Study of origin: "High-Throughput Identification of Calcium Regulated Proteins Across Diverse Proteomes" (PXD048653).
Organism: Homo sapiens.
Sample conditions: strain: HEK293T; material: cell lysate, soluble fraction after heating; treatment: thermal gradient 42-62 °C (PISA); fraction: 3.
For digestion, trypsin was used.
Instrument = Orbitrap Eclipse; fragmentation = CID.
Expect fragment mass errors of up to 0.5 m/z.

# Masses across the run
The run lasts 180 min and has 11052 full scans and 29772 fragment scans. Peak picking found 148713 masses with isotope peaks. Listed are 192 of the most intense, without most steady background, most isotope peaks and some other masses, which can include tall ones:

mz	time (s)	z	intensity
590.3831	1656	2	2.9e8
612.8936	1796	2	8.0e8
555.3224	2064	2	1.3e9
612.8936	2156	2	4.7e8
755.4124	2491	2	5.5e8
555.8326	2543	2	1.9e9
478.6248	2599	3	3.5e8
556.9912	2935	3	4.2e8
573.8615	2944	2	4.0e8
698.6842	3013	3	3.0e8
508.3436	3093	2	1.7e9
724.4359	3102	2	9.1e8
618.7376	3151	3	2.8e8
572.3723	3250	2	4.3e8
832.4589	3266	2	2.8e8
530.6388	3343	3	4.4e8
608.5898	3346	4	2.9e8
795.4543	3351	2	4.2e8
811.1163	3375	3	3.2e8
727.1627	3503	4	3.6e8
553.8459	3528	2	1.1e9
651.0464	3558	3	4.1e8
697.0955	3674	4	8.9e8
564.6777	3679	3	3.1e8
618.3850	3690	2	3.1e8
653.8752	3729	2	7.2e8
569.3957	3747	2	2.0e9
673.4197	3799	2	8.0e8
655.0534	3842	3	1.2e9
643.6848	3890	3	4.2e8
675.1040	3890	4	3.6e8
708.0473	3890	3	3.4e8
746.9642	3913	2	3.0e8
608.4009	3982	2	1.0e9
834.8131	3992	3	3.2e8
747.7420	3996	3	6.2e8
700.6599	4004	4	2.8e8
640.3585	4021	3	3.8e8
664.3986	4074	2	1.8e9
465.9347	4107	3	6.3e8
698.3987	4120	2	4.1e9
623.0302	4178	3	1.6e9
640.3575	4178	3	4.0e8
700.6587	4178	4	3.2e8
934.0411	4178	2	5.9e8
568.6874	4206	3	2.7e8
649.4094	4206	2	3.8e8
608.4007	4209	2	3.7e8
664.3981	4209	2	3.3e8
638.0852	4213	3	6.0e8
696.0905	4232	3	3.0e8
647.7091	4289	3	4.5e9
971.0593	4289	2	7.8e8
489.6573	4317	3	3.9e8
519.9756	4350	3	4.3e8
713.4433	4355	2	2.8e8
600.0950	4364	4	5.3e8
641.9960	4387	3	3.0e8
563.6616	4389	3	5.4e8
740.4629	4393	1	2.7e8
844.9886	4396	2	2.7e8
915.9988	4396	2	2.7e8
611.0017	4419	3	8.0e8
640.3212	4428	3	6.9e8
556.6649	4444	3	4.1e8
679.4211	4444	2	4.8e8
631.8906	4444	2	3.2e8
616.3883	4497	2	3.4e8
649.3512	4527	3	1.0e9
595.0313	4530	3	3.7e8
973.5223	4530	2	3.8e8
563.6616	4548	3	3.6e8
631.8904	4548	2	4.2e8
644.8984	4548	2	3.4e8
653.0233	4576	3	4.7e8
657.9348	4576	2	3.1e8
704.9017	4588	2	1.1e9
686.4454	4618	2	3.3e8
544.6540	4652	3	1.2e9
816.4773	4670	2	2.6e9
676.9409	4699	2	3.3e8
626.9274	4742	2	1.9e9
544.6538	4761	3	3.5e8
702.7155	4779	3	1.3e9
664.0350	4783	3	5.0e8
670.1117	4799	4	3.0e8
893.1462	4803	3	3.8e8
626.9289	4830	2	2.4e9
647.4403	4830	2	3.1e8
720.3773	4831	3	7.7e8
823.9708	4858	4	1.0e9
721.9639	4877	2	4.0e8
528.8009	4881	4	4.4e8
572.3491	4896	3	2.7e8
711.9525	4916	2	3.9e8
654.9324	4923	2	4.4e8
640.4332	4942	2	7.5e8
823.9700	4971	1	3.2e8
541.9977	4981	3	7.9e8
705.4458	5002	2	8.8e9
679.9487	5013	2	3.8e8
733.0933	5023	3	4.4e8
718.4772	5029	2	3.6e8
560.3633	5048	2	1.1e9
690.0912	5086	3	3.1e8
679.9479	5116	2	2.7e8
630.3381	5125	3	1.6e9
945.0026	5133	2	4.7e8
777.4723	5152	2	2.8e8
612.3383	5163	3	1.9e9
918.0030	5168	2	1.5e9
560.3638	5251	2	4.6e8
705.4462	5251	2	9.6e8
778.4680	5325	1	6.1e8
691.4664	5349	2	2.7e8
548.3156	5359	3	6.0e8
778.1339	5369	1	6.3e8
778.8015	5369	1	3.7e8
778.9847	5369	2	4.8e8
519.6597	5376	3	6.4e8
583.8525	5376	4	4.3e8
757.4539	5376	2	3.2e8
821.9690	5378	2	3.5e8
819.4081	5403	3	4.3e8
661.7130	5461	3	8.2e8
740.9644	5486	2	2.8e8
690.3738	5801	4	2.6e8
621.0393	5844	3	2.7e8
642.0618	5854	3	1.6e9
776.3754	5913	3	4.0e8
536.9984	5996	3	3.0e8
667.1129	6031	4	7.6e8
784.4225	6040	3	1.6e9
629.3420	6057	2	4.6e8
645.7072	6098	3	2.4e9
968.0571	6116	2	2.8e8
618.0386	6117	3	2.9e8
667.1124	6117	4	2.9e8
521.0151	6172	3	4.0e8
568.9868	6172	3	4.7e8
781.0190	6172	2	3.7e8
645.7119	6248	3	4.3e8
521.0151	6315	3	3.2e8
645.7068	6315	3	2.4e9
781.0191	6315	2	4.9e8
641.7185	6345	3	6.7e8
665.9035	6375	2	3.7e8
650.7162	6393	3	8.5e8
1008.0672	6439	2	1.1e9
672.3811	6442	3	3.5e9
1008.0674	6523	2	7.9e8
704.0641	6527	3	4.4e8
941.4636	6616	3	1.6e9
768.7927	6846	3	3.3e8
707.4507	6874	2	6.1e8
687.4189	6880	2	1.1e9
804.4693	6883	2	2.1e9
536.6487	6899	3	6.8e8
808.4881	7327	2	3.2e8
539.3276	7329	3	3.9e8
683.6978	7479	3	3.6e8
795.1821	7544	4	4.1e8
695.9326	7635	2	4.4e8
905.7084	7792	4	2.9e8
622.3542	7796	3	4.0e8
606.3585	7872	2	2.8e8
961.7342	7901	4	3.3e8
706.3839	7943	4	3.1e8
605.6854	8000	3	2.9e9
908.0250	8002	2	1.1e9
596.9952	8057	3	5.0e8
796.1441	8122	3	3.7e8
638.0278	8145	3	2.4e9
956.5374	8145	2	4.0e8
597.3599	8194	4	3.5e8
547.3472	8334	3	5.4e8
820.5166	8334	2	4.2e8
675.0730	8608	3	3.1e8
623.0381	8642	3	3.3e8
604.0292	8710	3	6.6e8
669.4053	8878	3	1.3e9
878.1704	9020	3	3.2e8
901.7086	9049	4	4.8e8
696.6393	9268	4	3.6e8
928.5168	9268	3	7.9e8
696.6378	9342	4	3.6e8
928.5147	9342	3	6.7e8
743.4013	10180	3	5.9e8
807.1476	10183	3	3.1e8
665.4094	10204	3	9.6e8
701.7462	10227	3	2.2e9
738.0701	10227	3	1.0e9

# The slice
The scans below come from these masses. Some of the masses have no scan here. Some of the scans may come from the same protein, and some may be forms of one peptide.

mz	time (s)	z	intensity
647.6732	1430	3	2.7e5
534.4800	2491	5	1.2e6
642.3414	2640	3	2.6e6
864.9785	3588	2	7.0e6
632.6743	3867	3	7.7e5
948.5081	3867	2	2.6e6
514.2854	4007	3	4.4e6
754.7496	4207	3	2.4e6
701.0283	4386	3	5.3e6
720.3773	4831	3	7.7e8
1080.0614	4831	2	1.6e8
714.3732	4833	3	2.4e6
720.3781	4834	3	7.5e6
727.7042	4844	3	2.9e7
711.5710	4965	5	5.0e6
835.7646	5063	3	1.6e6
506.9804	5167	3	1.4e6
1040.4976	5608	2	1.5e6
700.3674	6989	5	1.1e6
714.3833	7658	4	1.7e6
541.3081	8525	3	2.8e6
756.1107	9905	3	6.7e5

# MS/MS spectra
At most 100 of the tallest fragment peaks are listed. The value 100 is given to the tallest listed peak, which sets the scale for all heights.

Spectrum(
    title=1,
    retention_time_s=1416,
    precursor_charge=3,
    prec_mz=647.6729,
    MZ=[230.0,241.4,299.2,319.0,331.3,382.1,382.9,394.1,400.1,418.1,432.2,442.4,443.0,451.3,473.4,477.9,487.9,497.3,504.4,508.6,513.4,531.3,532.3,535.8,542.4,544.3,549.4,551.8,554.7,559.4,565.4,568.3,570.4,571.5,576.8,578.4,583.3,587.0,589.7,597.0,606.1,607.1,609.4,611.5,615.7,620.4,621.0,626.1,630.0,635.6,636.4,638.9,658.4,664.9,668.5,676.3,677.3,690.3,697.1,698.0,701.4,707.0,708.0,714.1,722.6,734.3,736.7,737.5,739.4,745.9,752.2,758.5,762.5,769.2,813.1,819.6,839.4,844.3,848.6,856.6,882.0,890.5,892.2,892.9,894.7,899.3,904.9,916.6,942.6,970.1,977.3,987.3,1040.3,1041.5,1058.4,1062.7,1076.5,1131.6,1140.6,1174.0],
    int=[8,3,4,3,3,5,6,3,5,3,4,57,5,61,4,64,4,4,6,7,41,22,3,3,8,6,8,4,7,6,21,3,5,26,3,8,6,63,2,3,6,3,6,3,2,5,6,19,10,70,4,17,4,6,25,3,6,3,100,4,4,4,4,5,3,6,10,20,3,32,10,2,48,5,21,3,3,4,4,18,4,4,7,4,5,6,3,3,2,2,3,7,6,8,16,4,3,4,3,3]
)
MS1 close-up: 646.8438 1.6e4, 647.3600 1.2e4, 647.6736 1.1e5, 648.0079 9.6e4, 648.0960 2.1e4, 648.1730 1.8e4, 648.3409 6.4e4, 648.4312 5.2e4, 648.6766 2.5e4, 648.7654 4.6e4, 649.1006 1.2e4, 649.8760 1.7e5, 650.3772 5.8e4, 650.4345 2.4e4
Peak assignments:
| m/z | ion |
|---|---|
| 451.3 | y1 |
| 442.4 | y2++ |
| 477.9 | y3++ |
| 513.4 | y4++ |
| 587.0 | y5++ |
| 668.5 | y6++ |
| 697.1 | y7++ |
| 762.5 | y8++ |
| 813.1 | y9++ |
| 542.4 | y9+++ |
| 856.6 | y10++ |
| 571.5 | y10+++ |
| 230.0 | b2 |
| 418.1 | b4 |
| 549.4 | b5 |
| 606.1 | b6 |
| 769.2 | b7 |
| 987.3 | b9 |
| 1058.4 | b10 |
| 745.9 | b11++ |
| 531.3 | b5-H2O |
| 752.2 | b7-NH3 |
| 736.7 | b11-H2O++ |
| 532.3 | b5-H2O 13C |
| 607.1 | b6 13C |
Candidate: DNSTMGYM[Oxidation]AAK[TMTpro]K[TMTpro]
Confidence in the match: 99%
Other contenders: -
Protein: Heat shock protein HSP 90-alpha (HSP90AA1, P07900)

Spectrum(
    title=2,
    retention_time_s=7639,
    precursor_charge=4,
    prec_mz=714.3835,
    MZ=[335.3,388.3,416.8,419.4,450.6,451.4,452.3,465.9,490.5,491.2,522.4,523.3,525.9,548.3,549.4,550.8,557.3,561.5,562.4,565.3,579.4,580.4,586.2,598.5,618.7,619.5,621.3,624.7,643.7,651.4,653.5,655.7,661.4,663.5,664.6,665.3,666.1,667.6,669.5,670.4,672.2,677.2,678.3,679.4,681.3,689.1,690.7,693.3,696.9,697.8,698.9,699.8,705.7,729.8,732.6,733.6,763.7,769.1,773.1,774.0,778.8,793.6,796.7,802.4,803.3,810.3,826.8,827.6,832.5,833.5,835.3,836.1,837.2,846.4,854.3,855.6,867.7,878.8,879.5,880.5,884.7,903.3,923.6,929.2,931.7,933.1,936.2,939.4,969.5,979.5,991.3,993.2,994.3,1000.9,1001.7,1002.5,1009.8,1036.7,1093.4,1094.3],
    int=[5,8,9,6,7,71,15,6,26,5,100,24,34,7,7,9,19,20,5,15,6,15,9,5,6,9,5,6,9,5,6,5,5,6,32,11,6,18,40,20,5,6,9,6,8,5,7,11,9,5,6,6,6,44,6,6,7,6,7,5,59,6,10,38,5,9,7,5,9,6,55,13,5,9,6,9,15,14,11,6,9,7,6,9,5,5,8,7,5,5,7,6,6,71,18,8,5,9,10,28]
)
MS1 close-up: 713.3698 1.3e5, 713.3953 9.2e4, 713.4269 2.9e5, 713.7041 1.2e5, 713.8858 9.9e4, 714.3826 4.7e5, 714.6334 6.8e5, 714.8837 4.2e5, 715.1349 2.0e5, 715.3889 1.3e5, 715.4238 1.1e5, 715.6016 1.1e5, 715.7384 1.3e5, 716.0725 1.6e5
Peak assignments:
| m/z | ion |
|---|---|
| 451.4 | y1 |
| 522.4 | y2 |
| 669.5 | y3 |
| 855.6 | y4 |
| 810.3 | y8++ |
| 867.7 | y9++ |
| 832.5 | b5 |
| 979.5 | b6 |
| 525.9 | b7++ |
| 561.5 | b8++ |
| 835.3 | b10++ |
| 878.8 | b11++ |
| 936.2 | b12++ |
| 1000.9 | b13++ |
| 452.3 | y1 13C |
| 523.3 | y2 13C |
| 670.4 | y3 13C |
| 833.5 | b5 13C |
Candidate: [TMTpro]-LLDDAM[Oxidation]AADK[TMTpro]SDEWFAK[TMTpro]
Confidence in the match: 99%
Other contenders: -
Protein: Glyoxalase domain-containing protein 4 (GLOD4, Q9HC38)

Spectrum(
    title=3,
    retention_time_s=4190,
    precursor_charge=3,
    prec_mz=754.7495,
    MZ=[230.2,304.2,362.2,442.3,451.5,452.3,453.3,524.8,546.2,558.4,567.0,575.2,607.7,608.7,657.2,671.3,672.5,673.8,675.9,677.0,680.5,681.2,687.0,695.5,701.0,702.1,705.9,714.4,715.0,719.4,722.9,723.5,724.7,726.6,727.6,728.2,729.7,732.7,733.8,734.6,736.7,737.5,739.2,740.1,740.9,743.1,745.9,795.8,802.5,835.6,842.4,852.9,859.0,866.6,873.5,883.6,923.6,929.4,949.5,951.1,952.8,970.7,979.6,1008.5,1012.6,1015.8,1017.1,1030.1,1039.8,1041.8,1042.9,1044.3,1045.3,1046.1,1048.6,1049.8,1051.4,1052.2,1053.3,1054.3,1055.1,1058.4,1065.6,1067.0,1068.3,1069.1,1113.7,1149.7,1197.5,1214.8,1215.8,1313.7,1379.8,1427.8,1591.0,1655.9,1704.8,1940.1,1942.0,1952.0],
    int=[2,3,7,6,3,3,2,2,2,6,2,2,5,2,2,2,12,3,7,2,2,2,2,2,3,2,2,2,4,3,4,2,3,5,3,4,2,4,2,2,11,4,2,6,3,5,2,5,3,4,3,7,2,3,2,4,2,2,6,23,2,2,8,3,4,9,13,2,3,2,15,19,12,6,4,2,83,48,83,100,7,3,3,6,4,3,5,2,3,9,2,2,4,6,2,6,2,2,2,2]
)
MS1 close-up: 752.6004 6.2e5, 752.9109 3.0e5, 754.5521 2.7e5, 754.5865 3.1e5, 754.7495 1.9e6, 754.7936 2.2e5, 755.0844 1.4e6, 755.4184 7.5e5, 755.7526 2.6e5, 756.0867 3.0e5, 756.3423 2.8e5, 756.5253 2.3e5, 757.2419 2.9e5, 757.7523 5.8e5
Peak assignments:
| m/z | ion |
|---|---|
| 736.7 | y3 |
| 883.6 | y4 |
| 1012.6 | y5 |
| 1113.7 | y6 |
| 1214.8 | y7 |
| 1313.7 | y8 |
| 1427.8 | y9 |
| 1591.0 | y10 |
| 951.1 | y13++ |
| 362.2 | b1 |
| 558.4 | b3 |
| 672.5 | b4 |
| 835.6 | b5 |
| 949.5 | b6 |
| 1048.6 | b7 |
| 524.8 | b7++ |
| 1149.7 | b8 |
| 1379.8 | b10 |
| 1655.9 | b12 |
| 1044.3 | b13++ |
| 866.6 | y4-NH3 |
| 737.5 | y3 13C |
| 1215.8 | y7 13C |
Candidate: [TMTpro]-GPVNYNVTTEFEK[TMTpro]R
Confidence in the match: 99%
Other contenders: -
Protein: GPALPP motifs-containing protein 1 (GPALPP1, Q8IXQ4)

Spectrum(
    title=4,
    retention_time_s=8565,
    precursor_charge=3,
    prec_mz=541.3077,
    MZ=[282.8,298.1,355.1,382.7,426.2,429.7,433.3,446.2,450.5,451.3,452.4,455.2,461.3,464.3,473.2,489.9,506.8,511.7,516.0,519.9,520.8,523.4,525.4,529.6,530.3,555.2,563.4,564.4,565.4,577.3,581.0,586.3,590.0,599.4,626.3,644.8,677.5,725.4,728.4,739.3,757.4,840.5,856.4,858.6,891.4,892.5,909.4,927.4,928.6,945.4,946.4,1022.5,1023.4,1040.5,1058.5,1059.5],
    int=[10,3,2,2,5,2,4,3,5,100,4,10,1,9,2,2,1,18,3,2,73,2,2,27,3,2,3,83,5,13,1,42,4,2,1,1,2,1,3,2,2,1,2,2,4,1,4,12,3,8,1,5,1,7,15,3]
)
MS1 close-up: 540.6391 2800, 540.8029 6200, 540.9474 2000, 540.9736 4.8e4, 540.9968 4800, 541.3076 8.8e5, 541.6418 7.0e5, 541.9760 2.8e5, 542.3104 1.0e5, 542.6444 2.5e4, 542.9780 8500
Peak assignments:
| m/z | ion |
|---|---|
| 451.3 | y1 |
| 564.4 | y2 |
| 282.8 | y2++ |
| 489.9 | y6++ |
| 525.4 | y7++ |
| 590.0 | y8++ |
| 757.4 | b7 |
| 858.6 | b8 |
| 429.7 | b8++ |
| 945.4 | b9 |
| 473.2 | b9++ |
| 1058.5 | b10 |
| 529.6 | b10++ |
| 586.3 | b11++ |
| 298.1 | b2-H2O |
| 426.2 | b4-H2O |
| 739.3 | b7-H2O |
| 927.4 | b9-H2O |
| 464.3 | b9-H2O++ |
| 1040.5 | b10-H2O |
| 520.8 | b10-H2O++ |
| 577.3 | b11-H2O++ |
| 452.4 | y1 13C |
| 565.4 | y2 13C |
| 928.6 | b9-H2O 13C |
| 946.4 | b9 13C |
| 1059.5 | b10 13C |
Candidate: EWGAEALTSLIK[TMTpro]
Confidence in the match: 99%
Other contenders: -
Protein: Protein MON2 homolog (MON2, Q7Z3U7)

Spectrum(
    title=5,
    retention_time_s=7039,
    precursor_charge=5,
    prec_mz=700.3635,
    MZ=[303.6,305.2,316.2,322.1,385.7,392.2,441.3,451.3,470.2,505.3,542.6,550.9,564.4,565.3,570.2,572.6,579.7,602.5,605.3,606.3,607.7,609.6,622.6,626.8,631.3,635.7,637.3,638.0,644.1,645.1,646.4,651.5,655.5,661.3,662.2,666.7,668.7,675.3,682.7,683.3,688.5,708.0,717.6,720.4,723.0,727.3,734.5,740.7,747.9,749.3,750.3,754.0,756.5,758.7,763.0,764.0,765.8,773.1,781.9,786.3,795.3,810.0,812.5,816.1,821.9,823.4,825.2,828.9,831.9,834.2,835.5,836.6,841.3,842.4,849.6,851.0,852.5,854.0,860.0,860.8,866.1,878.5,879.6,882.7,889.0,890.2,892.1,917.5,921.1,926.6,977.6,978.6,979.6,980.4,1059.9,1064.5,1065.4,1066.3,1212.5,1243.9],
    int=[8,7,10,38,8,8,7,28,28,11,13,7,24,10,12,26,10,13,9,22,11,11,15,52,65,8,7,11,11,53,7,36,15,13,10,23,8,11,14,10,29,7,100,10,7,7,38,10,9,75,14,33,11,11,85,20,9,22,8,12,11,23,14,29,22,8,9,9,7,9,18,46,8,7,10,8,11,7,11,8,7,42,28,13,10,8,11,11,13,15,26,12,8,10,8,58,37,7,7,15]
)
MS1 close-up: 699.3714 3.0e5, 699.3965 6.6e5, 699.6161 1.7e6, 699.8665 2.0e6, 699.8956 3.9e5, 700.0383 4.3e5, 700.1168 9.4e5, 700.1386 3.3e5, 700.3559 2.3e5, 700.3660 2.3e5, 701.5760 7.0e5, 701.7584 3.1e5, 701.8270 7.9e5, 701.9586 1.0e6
Peak assignments:
| m/z | ion |
|---|---|
| 322.1 | y2 |
| 451.3 | y3 |
| 564.4 | y4 |
| 749.3 | y6 |
| 878.5 | y7 |
| 977.6 | y8 |
| 1064.5 | y9 |
| 651.5 | y14+++ |
| 734.5 | y16+++ |
| 392.2 | b1 |
| 505.3 | b2 |
| 720.4 | b4 |
| 835.5 | b5 |
| 717.6 | b13+++ |
| 305.2 | y2-NH3 |
| 606.3 | b3 or y10++ |
| 675.3 | y5-NH3 or y11++ |
| 810.0 | b11++ or y18-H2O+++ |
| 565.3 | y4 13C |
| 750.3 | y6 13C |
| 879.6 | y7 13C |
| 978.6 | y8 13C |
| 1065.4 | y9 13C |
Candidate: [TMTpro]-SLTNDW[Dioxidation]EDHLAVK[TMTpro]HFSVEGQLEFR
Confidence in the match: 80%
Other contenders: anything else [20%]
Protein: Heat shock protein HSP 90-alpha (HSP90AA1, P07900) (or a close relative), if the peptide is right

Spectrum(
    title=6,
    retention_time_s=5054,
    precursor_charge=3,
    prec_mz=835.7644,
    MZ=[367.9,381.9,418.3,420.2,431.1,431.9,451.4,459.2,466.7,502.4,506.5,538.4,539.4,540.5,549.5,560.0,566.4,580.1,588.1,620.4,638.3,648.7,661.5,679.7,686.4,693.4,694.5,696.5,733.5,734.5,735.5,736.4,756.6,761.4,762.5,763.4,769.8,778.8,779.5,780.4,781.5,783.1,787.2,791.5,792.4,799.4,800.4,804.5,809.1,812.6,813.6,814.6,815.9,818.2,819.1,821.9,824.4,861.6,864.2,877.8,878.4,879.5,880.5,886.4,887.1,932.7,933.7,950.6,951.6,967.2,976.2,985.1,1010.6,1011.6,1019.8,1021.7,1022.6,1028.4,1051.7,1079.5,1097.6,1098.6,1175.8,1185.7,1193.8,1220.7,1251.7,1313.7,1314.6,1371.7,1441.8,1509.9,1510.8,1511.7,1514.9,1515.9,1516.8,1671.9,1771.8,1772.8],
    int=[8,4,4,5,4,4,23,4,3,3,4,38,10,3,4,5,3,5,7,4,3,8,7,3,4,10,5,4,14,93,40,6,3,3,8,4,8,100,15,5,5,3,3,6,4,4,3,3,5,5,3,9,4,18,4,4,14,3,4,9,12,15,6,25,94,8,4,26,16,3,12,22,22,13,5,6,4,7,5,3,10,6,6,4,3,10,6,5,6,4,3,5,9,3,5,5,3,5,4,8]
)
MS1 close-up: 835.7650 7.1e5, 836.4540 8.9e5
Peak assignments:
| m/z | ion |
|---|---|
| 451.4 | y1 |
| 538.4 | y2 |
| 734.5 | y4 |
| 367.9 | y4++ |
| 418.3 | y5++ |
| 950.6 | y6 |
| 1021.7 | y7 |
| 661.5 | y10++ |
| 693.4 | b4 |
| 879.5 | b6 |
| 1010.6 | b7 |
| 1097.6 | b8 |
| 1313.7 | b10 |
| 778.8 | b13++ |
| 1771.8 | b15 |
| 886.4 | b15++ |
| 620.4 | y3-NH3 |
| 932.7 | y6-H2O |
| 861.6 | b6-H2O |
| 1079.5 | b8-H2O |
| 539.4 | y2 13C |
| 694.5 | b4 13C |
| 735.5 | y4 13C |
| 880.5 | b6 13C |
| 951.6 | y6 13C |
| 1011.6 | b7 13C |
| 1022.6 | y7 13C |
| 1098.6 | b8 13C |
Candidate: [TMTpro]-GSMISVMSSEGNADTPVSK[TMTpro]
Confidence in the match: 99%
Other contenders: -
Protein: Neurofibromin (NF1, P21359)

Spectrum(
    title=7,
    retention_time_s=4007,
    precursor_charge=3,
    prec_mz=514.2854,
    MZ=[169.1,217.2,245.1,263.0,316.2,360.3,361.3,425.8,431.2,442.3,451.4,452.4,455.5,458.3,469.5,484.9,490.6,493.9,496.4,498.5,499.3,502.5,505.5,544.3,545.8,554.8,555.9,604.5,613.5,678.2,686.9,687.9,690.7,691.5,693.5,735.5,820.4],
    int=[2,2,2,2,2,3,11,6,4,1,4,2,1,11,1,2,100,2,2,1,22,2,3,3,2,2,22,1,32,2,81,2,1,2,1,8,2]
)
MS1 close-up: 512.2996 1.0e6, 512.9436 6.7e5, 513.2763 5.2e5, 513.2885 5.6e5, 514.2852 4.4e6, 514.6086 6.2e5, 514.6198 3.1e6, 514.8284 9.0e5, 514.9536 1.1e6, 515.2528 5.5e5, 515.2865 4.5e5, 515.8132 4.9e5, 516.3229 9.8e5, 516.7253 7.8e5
Peak assignments:
| m/z | ion |
|---|---|
| 451.4 | y1 |
| 361.3 | y3++ |
| 425.8 | y4++ |
| 499.3 | y5++ |
| 555.9 | y6++ |
| 613.5 | y7++ |
| 686.9 | y8++ |
| 458.3 | y8+++ |
| 735.5 | y9++ |
| 490.6 | y9+++ |
| 169.1 | b2 |
| 431.2 | b4 |
| 544.3 | b5 |
| 820.4 | b7 |
| 545.8 | b9++ |
Candidate: APFDLFENRK[TMTpro]
Confidence in the match: 99%
Other contenders: -
Protein: Heat shock protein HSP 90-alpha (HSP90AA1, P07900)

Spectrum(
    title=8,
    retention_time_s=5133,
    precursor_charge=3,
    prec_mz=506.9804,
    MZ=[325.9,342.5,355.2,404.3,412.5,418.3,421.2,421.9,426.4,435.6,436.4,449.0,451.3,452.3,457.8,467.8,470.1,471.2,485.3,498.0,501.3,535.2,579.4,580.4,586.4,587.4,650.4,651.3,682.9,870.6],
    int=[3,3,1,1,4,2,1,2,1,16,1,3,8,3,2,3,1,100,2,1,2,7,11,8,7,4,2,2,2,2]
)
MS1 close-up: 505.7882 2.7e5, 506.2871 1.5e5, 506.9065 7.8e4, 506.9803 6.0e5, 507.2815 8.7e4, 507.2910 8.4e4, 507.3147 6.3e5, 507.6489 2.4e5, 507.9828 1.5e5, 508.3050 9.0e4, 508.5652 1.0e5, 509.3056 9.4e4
Peak assignments:
| m/z | ion |
|---|---|
| 451.3 | y1 |
| 579.4 | y3 |
| 650.4 | y4 |
| 325.9 | y4++ |
| 418.3 | b1 |
| 586.4 | b3 |
| 342.5 | b4++ |
| 435.6 | b5++ |
| 471.2 | b6++ |
| 452.3 | y1 13C |
Candidate: [TMTpro]-IPAPWAAGK[TMTpro]
Confidence in the match: 90%
Other contenders: -
Protein: Probable E3 ubiquitin-protein ligase HECTD4 (HECTD4, Q9Y4D8)

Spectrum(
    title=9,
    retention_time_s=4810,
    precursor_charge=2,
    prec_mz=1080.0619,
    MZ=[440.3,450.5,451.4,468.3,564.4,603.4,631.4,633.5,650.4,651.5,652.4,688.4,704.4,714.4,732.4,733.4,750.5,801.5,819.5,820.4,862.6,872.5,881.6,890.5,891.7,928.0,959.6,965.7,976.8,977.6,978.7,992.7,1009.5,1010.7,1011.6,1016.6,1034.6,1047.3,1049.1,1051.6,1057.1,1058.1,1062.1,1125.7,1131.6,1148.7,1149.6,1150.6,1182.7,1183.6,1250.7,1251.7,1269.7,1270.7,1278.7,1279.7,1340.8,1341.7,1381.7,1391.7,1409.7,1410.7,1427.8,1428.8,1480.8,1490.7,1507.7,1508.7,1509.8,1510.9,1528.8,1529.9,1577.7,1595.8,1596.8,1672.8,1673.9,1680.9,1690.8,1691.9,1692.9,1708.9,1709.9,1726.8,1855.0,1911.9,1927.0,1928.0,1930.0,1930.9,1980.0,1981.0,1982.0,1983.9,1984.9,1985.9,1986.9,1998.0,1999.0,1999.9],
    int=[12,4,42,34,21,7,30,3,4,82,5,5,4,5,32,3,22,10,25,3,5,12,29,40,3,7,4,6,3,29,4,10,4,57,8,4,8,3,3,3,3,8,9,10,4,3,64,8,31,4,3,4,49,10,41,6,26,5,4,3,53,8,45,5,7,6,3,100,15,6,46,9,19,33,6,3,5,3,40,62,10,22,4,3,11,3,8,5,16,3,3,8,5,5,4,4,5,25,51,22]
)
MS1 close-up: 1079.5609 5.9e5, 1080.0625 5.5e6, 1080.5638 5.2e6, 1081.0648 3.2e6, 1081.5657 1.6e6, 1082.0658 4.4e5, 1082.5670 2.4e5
Peak assignments:
| m/z | ion |
|---|---|
| 451.4 | y1 |
| 564.4 | y2 |
| 651.5 | y3 |
| 750.5 | y4 |
| 881.6 | y5 |
| 1010.7 | y6 |
| 1125.7 | y7 |
| 1182.7 | y8 |
| 1269.7 | y9 |
| 1340.8 | y10 |
| 1427.8 | y11 |
| 1528.8 | y12 |
| 1691.9 | y13 |
| 468.3 | b1 |
| 631.4 | b2 |
| 732.4 | b3 |
| 819.5 | b4 |
| 890.5 | b5 |
| 977.6 | b6 |
| 1034.6 | b7 |
| 1149.6 | b8 |
| 1278.7 | b9 |
| 1409.7 | b10 |
| 1508.7 | b11 |
| 1595.8 | b12 |
| 1708.9 | b13 |
| 633.5 | y3-H2O |
| 992.7 | y6-H2O |
| 1251.7 | y9-H2O |
| 1673.9 | y13-H2O |
| 801.5 | b4-H2O |
| 872.5 | b5-H2O |
| 959.6 | b6-H2O |
| 1016.6 | b7-H2O |
| 1131.6 | b8-H2O |
| 1391.7 | b10-H2O |
| 1490.7 | b11-H2O |
| 1577.7 | b12-H2O |
| 1690.8 | b13-H2O |
| 440.3 | a1 |
| 603.4 | a2 |
| 704.4 | a3 |
| 862.6 | a5 |
| 1250.7 | a9 |
| 1381.7 | a10 |
| 1480.8 | a11 |
| 1680.9 | a13 |
| 652.4 | y3 13C |
| 733.4 | b3 13C |
| 820.4 | b4 13C |
| 891.7 | b5 13C |
| 978.7 | b6 13C |
| 1011.6 | y6 13C |
| 1150.6 | b8 13C |
| 1183.6 | y8 13C |
| 1270.7 | y9 13C |
| 1279.7 | b9 13C |
| 1341.7 | y10 13C |
| 1410.7 | b10 13C |
| 1428.8 | y11 13C |
| 1509.8 | b11 13C |
| 1529.9 | y12 13C |
| 1596.8 | b12 13C |
| 1692.9 | y13 13C |
| 1709.9 | b13 13C |
Candidate: [TMTpro]-YYTSASGDEMVSLK[TMTpro]
Confidence in the match: 99%
Other contenders: -
Protein: Heat shock protein HSP 90-alpha (HSP90AA1, P07900)

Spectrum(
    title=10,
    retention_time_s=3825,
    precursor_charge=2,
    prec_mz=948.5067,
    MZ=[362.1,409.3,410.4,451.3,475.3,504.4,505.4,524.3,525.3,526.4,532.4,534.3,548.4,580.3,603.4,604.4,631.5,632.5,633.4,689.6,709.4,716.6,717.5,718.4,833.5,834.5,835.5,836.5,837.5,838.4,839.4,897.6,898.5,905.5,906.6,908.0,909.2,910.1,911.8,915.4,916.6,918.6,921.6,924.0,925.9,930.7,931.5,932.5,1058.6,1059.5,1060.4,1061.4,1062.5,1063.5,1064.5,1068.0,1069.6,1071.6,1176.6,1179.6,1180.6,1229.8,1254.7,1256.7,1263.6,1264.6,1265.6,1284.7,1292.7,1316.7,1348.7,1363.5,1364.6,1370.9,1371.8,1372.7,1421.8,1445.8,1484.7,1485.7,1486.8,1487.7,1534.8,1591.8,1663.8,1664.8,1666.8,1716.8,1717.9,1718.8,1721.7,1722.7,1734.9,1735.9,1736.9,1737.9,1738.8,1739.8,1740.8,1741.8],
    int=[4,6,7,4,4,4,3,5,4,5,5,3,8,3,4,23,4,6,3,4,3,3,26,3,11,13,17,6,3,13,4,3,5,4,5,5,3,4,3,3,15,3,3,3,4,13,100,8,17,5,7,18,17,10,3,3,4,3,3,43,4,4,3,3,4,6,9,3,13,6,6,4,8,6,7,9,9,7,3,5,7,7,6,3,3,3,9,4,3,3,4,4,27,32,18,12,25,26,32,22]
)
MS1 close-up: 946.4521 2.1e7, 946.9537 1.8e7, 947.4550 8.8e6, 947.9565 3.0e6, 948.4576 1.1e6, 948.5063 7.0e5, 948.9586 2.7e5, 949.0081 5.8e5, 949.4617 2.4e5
Peak assignments:
| m/z | ion |
|---|---|
| 451.3 | y1 |
| 580.3 | y2 |
| 709.4 | y3 |
| 838.4 | y4 |
| 1179.6 | y7 |
| 1292.7 | y8 |
| 1421.8 | y9 |
| 1534.8 | y10 |
| 475.3 | b2 |
| 604.4 | b3 |
| 717.5 | b4 |
| 1058.6 | b7 |
| 1316.7 | b9 |
| 1445.8 | b10 |
| 689.6 | a4 |
| 718.4 | b4 13C |
| 839.4 | y4 13C |
| 1059.5 | b7 13C |
| 1180.6 | y7 13C |
Candidate: [TMTpro]-GLELPEDEEEK[TMTpro]
Confidence in the match: 99%
Other contenders: -
Protein: Heat shock protein HSP 90-alpha (HSP90AA1, P07900) (or a close relative)

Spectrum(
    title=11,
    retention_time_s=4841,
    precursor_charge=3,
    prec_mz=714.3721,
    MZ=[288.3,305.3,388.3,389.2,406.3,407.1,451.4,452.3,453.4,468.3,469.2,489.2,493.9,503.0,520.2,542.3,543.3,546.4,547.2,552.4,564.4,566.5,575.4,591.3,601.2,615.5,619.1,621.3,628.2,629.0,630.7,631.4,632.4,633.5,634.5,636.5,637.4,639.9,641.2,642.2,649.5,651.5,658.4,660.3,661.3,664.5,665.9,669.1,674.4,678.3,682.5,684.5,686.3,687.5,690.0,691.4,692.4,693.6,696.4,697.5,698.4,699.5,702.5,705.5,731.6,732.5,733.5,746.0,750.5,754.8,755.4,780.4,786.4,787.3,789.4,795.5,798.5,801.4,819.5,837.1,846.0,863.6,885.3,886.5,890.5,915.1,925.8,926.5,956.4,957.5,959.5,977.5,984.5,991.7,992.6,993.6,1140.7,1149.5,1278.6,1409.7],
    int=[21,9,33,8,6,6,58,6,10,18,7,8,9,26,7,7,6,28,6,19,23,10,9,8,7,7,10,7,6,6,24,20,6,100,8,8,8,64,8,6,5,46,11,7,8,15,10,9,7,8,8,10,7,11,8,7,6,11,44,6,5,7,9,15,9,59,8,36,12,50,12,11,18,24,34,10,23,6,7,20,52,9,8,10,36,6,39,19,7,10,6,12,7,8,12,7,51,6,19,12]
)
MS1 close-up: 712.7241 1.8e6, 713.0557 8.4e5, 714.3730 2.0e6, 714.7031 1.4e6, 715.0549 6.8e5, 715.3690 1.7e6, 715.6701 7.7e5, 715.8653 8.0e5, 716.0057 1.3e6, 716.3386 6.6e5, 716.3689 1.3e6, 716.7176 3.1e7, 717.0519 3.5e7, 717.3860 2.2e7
Peak assignments: no ion series assigned
Candidate: no peptide assigned

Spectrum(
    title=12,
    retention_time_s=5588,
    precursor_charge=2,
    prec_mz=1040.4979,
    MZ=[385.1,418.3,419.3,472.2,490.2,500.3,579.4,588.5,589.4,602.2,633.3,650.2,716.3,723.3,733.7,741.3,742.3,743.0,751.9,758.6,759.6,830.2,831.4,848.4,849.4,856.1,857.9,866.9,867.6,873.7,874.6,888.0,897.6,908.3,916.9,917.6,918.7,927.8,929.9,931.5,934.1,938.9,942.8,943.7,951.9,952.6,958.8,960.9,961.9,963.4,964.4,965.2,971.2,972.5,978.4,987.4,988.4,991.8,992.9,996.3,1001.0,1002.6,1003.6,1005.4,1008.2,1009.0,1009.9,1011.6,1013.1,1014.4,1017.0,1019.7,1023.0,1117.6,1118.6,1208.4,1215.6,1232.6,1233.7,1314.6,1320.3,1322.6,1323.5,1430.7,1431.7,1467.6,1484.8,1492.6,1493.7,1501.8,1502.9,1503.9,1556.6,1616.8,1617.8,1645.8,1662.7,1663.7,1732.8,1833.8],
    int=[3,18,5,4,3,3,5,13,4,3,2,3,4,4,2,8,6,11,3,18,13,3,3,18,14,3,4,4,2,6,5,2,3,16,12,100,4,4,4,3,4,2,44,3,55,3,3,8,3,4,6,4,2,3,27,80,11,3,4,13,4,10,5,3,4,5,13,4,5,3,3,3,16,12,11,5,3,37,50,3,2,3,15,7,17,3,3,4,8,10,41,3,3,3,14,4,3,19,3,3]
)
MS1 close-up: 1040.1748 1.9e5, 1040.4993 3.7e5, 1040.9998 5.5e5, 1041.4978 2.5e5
Peak assignments:
| m/z | ion |
|---|---|
| 579.4 | y6 |
| 650.2 | y7 |
| 848.4 | y9 |
| 963.4 | y10 |
| 1322.6 | y13 |
| 1492.6 | y15 |
| 1662.7 | y17 |
| 418.3 | b1 |
| 588.5 | b3 |
| 758.6 | b5 |
| 873.7 | b6 |
| 1002.6 | b7 |
| 1117.6 | b8 |
| 1232.6 | b9 |
| 1430.7 | b11 |
| 1501.8 | b12 |
| 1616.8 | b13 |
| 633.3 | y7-NH3 |
| 419.3 | b1 13C |
| 589.4 | b3 13C |
| 1003.6 | b7 13C |
Candidate: [TMTpro]-LGLGIDEDDPTADDTSAA
Confidence in the match: 90%
Other contenders: -
Protein: Heat shock protein HSP 90-alpha (HSP90AA1, P07900)

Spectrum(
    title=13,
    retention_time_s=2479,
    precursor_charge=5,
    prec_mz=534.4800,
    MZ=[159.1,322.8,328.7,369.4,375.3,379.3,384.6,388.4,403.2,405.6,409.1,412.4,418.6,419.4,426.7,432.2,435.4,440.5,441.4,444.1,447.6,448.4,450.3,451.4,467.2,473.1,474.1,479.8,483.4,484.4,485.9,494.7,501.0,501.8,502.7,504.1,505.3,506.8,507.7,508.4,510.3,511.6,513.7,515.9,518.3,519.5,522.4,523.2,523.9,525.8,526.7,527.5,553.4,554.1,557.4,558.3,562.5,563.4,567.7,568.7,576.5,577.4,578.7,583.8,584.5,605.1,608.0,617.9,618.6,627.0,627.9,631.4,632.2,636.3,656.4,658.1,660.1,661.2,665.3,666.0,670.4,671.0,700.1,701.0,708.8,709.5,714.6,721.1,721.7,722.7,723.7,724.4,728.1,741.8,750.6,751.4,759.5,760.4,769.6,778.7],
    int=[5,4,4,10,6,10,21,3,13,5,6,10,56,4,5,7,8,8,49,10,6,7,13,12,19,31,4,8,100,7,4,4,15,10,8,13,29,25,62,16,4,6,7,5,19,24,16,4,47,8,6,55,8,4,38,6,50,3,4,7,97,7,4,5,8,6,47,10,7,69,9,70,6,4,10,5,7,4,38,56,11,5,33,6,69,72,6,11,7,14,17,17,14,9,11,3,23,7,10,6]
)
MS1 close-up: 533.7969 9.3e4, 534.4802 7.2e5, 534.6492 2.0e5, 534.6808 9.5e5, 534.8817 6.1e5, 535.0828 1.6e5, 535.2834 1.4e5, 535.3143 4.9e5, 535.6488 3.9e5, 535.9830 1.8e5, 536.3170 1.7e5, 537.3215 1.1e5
Peak assignments:
| m/z | ion |
|---|---|
| 519.5 | y4 |
| 656.4 | y5 |
| 450.3 | y7++ |
| 507.7 | y8++ |
| 557.4 | y9++ |
| 608.0 | y10++ |
| 665.3 | y11++ |
| 444.1 | y11+++ |
| 708.8 | y12++ |
| 473.1 | y12+++ |
| 759.5 | y13++ |
| 369.4 | b1++ |
| 483.4 | b3++ |
| 576.5 | b4++ |
| 627.0 | b5++ |
| 670.4 | b6++ |
| 728.1 | b7++ |
| 769.6 | b8-H2O++ |
| 709.5 | a1 |
| 159.1 | imm(W) |
Candidate: [TMTpro]-K[TMTpro]VEWTSDTVDNEHMGRR
Confidence in the match: 99%
Other contenders: -
Protein: E3 ubiquitin-protein ligase PPP1R11 (PPP1R11, O60927)

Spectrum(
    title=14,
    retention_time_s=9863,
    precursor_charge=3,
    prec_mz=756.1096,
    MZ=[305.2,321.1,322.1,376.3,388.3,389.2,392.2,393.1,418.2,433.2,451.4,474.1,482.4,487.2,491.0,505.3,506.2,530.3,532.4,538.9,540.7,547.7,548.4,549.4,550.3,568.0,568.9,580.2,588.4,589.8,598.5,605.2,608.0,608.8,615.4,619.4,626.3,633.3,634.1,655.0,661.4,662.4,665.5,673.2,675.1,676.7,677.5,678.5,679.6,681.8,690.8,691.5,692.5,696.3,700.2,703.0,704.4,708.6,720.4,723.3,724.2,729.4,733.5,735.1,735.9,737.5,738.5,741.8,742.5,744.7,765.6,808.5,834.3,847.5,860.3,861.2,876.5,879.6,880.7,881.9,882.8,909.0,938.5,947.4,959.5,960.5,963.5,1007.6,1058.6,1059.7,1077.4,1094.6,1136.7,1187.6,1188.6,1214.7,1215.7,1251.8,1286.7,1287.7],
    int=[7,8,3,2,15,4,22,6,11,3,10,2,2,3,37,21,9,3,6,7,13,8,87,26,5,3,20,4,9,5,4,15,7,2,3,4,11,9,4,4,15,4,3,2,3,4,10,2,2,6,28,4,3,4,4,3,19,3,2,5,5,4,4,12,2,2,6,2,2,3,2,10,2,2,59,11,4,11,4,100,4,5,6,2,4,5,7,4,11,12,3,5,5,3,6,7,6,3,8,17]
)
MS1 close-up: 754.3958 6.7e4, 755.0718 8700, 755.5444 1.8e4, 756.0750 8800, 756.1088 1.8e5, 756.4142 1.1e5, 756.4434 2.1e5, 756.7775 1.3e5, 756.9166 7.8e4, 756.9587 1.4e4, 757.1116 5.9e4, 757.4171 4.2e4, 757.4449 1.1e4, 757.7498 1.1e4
Peak assignments: no ion series assigned
Candidate: unidentified

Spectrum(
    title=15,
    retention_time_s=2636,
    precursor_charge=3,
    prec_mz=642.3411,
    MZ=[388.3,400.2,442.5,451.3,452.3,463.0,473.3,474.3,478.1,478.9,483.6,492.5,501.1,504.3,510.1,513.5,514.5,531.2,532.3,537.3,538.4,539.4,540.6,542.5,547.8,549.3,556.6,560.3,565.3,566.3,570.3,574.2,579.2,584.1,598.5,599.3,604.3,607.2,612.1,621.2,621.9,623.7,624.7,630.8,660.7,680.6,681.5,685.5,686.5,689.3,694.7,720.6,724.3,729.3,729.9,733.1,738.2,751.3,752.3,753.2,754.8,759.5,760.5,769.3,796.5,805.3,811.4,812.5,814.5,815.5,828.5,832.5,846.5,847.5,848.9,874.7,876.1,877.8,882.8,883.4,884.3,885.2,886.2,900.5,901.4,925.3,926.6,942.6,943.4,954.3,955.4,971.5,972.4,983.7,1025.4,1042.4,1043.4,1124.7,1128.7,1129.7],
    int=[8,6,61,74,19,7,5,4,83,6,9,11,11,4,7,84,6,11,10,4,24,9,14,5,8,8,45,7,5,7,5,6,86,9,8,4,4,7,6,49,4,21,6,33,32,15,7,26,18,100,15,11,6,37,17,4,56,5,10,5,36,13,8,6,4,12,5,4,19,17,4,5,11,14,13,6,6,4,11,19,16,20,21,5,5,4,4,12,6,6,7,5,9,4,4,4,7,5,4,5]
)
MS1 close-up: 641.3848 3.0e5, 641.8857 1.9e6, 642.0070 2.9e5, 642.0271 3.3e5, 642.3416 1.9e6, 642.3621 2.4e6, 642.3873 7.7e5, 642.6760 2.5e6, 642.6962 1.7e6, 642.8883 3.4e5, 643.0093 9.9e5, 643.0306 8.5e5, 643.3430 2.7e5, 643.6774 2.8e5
Against scan 1, this peptide measures about 16.00 Da lighter. The peaks in common include that scan's b5, b7, y1, y2++, y3++ and y4++. Moved by the same mass, divided by the ion's charge: that scan's b9 to 971.5, b10 to 1042.4, b11++ to 738.2, y5++ to 579.2, y6++ to 660.7.
Peak assignments:
| m/z | ion |
|---|---|
| 451.3 | y1 |
| 883.4 | y2 |
| 442.5 | y2++ |
| 478.1 | y3++ |
| 513.5 | y4++ |
| 579.2 | y5++ |
| 660.7 | y6++ |
| 689.3 | y7++ |
| 754.8 | y8++ |
| 805.3 | y9++ |
| 848.9 | y10++ |
| 549.3 | b5 |
| 769.3 | b7 |
| 971.5 | b9 |
| 1042.4 | b10 |
| 738.2 | b11++ |
| 531.2 | b5-H2O or y9-H2O+++ |
| 452.3 | y1 13C |
Candidate: DNSTMGYMAAK[TMTpro]K[TMTpro]
Confidence in the match: 99%
Other contenders: -
Protein: Heat shock protein HSP 90-alpha (HSP90AA1, P07900)

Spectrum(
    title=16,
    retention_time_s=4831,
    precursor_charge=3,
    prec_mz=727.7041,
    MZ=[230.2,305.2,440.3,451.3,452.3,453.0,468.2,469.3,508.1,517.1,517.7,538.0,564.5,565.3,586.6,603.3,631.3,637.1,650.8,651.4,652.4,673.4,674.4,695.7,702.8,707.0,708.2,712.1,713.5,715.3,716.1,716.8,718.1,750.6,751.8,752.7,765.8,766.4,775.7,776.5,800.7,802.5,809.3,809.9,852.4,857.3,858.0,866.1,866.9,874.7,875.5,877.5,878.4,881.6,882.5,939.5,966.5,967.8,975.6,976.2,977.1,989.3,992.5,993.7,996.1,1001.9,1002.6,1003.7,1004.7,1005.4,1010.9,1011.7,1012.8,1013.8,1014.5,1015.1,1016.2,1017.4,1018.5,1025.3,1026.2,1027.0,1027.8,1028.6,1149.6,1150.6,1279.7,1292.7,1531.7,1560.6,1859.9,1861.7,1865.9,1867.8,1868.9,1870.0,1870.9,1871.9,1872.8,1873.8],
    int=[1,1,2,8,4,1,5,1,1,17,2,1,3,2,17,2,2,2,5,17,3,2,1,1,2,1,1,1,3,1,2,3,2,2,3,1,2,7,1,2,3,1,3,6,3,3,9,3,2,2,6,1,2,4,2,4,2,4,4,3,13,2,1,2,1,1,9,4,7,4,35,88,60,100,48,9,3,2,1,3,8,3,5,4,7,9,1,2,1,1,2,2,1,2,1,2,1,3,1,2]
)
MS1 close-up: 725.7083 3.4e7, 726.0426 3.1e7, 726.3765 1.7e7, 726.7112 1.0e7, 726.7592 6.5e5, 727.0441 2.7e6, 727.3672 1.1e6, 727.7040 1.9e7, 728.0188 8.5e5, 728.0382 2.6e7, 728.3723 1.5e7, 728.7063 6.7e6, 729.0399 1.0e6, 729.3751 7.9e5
Peak assignments:
| m/z | ion |
|---|---|
| 451.3 | y1 |
| 564.5 | y2 |
| 651.4 | y3 |
| 750.6 | y4 |
| 881.6 | y5 |
| 468.2 | b1 |
| 631.3 | b2 |
| 517.7 | b7++ |
| 586.6 | b8++ |
| 650.8 | b9++ |
| 809.3 | b12++ |
| 866.1 | b13++ |
| 469.3 | b1 13C |
| 565.3 | y2 13C |
| 652.4 | y3 13C |
| 882.5 | y5 13C |
Candidate: [TMTpro]-YYTSASGDEMVSLK[TMTpro] and a sodium ion in place of a proton (+21.982 Da), position not fixed by the fragments
Confidence in the match: 40%
Other contenders: anything else [60%]
Protein: Heat shock protein HSP 90-alpha (HSP90AA1, P07900), if the peptide is right

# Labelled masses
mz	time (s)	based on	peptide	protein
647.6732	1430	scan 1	DNSTMGYM[Oxidation]AAK[TMTpro]K[TMTpro]	HSP90AA1
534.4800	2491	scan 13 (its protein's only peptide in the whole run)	[TMTpro]-K[TMTpro]VEWTSDTVDNEHMGRR	PPP1R11 (rests on one peptide)
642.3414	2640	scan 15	DNSTMGYMAAK[TMTpro]K[TMTpro]	HSP90AA1
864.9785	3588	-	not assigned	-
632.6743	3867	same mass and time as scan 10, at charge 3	[TMTpro]-GLELPEDEEEK[TMTpro]	HSP90AA1 (or a close relative)
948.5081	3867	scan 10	[TMTpro]-GLELPEDEEEK[TMTpro]	HSP90AA1 (or a close relative)
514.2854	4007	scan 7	APFDLFENRK[TMTpro]	HSP90AA1
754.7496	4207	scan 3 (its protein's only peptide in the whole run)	[TMTpro]-GPVNYNVTTEFEK[TMTpro]R	GPALPP1 (rests on one peptide)
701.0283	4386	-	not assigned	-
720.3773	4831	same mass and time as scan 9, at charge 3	[TMTpro]-YYTSASGDEMVSLK[TMTpro]	HSP90AA1
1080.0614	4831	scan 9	[TMTpro]-YYTSASGDEMVSLK[TMTpro]	HSP90AA1
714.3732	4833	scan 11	not assigned	-
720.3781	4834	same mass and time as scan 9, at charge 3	[TMTpro]-YYTSASGDEMVSLK[TMTpro]	HSP90AA1
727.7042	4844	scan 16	[TMTpro]-YYTSASGDEMVSLK[TMTpro] with a sodium ion in place of a proton (+21.982 Da); the site is not settled (only a guess)	HSP90AA1, if the peptide is right
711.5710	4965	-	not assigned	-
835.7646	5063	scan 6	[TMTpro]-GSMISVMSSEGNADTPVSK[TMTpro]	NF1
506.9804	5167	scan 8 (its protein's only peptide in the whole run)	[TMTpro]-IPAPWAAGK[TMTpro]	HECTD4 (rests on one peptide)
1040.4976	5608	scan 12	[TMTpro]-LGLGIDEDDPTADDTSAA	HSP90AA1
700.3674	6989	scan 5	[TMTpro]-SLTNDW[Dioxidation]EDHLAVK[TMTpro]HFSVEGQLEFR (uncertain)	HSP90AA1 (or a close relative), if the peptide is right
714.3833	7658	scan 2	[TMTpro]-LLDDAM[Oxidation]AADK[TMTpro]SDEWFAK[TMTpro]	GLOD4
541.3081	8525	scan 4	EWGAEALTSLIK[TMTpro]	MON2
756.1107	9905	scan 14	not assigned	-

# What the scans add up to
- Scans 1, 7, 9, 10, 12 and 15: 5 peptides of Heat shock protein HSP 90-alpha (HSP90AA1, P07900). These scans cover residues 347-356, 465-478, 548-558, 621-632 and 694-711 of its 732 residues. 1 of the peptides could also come from a close relative. Scans 5 and 16 may belong here too.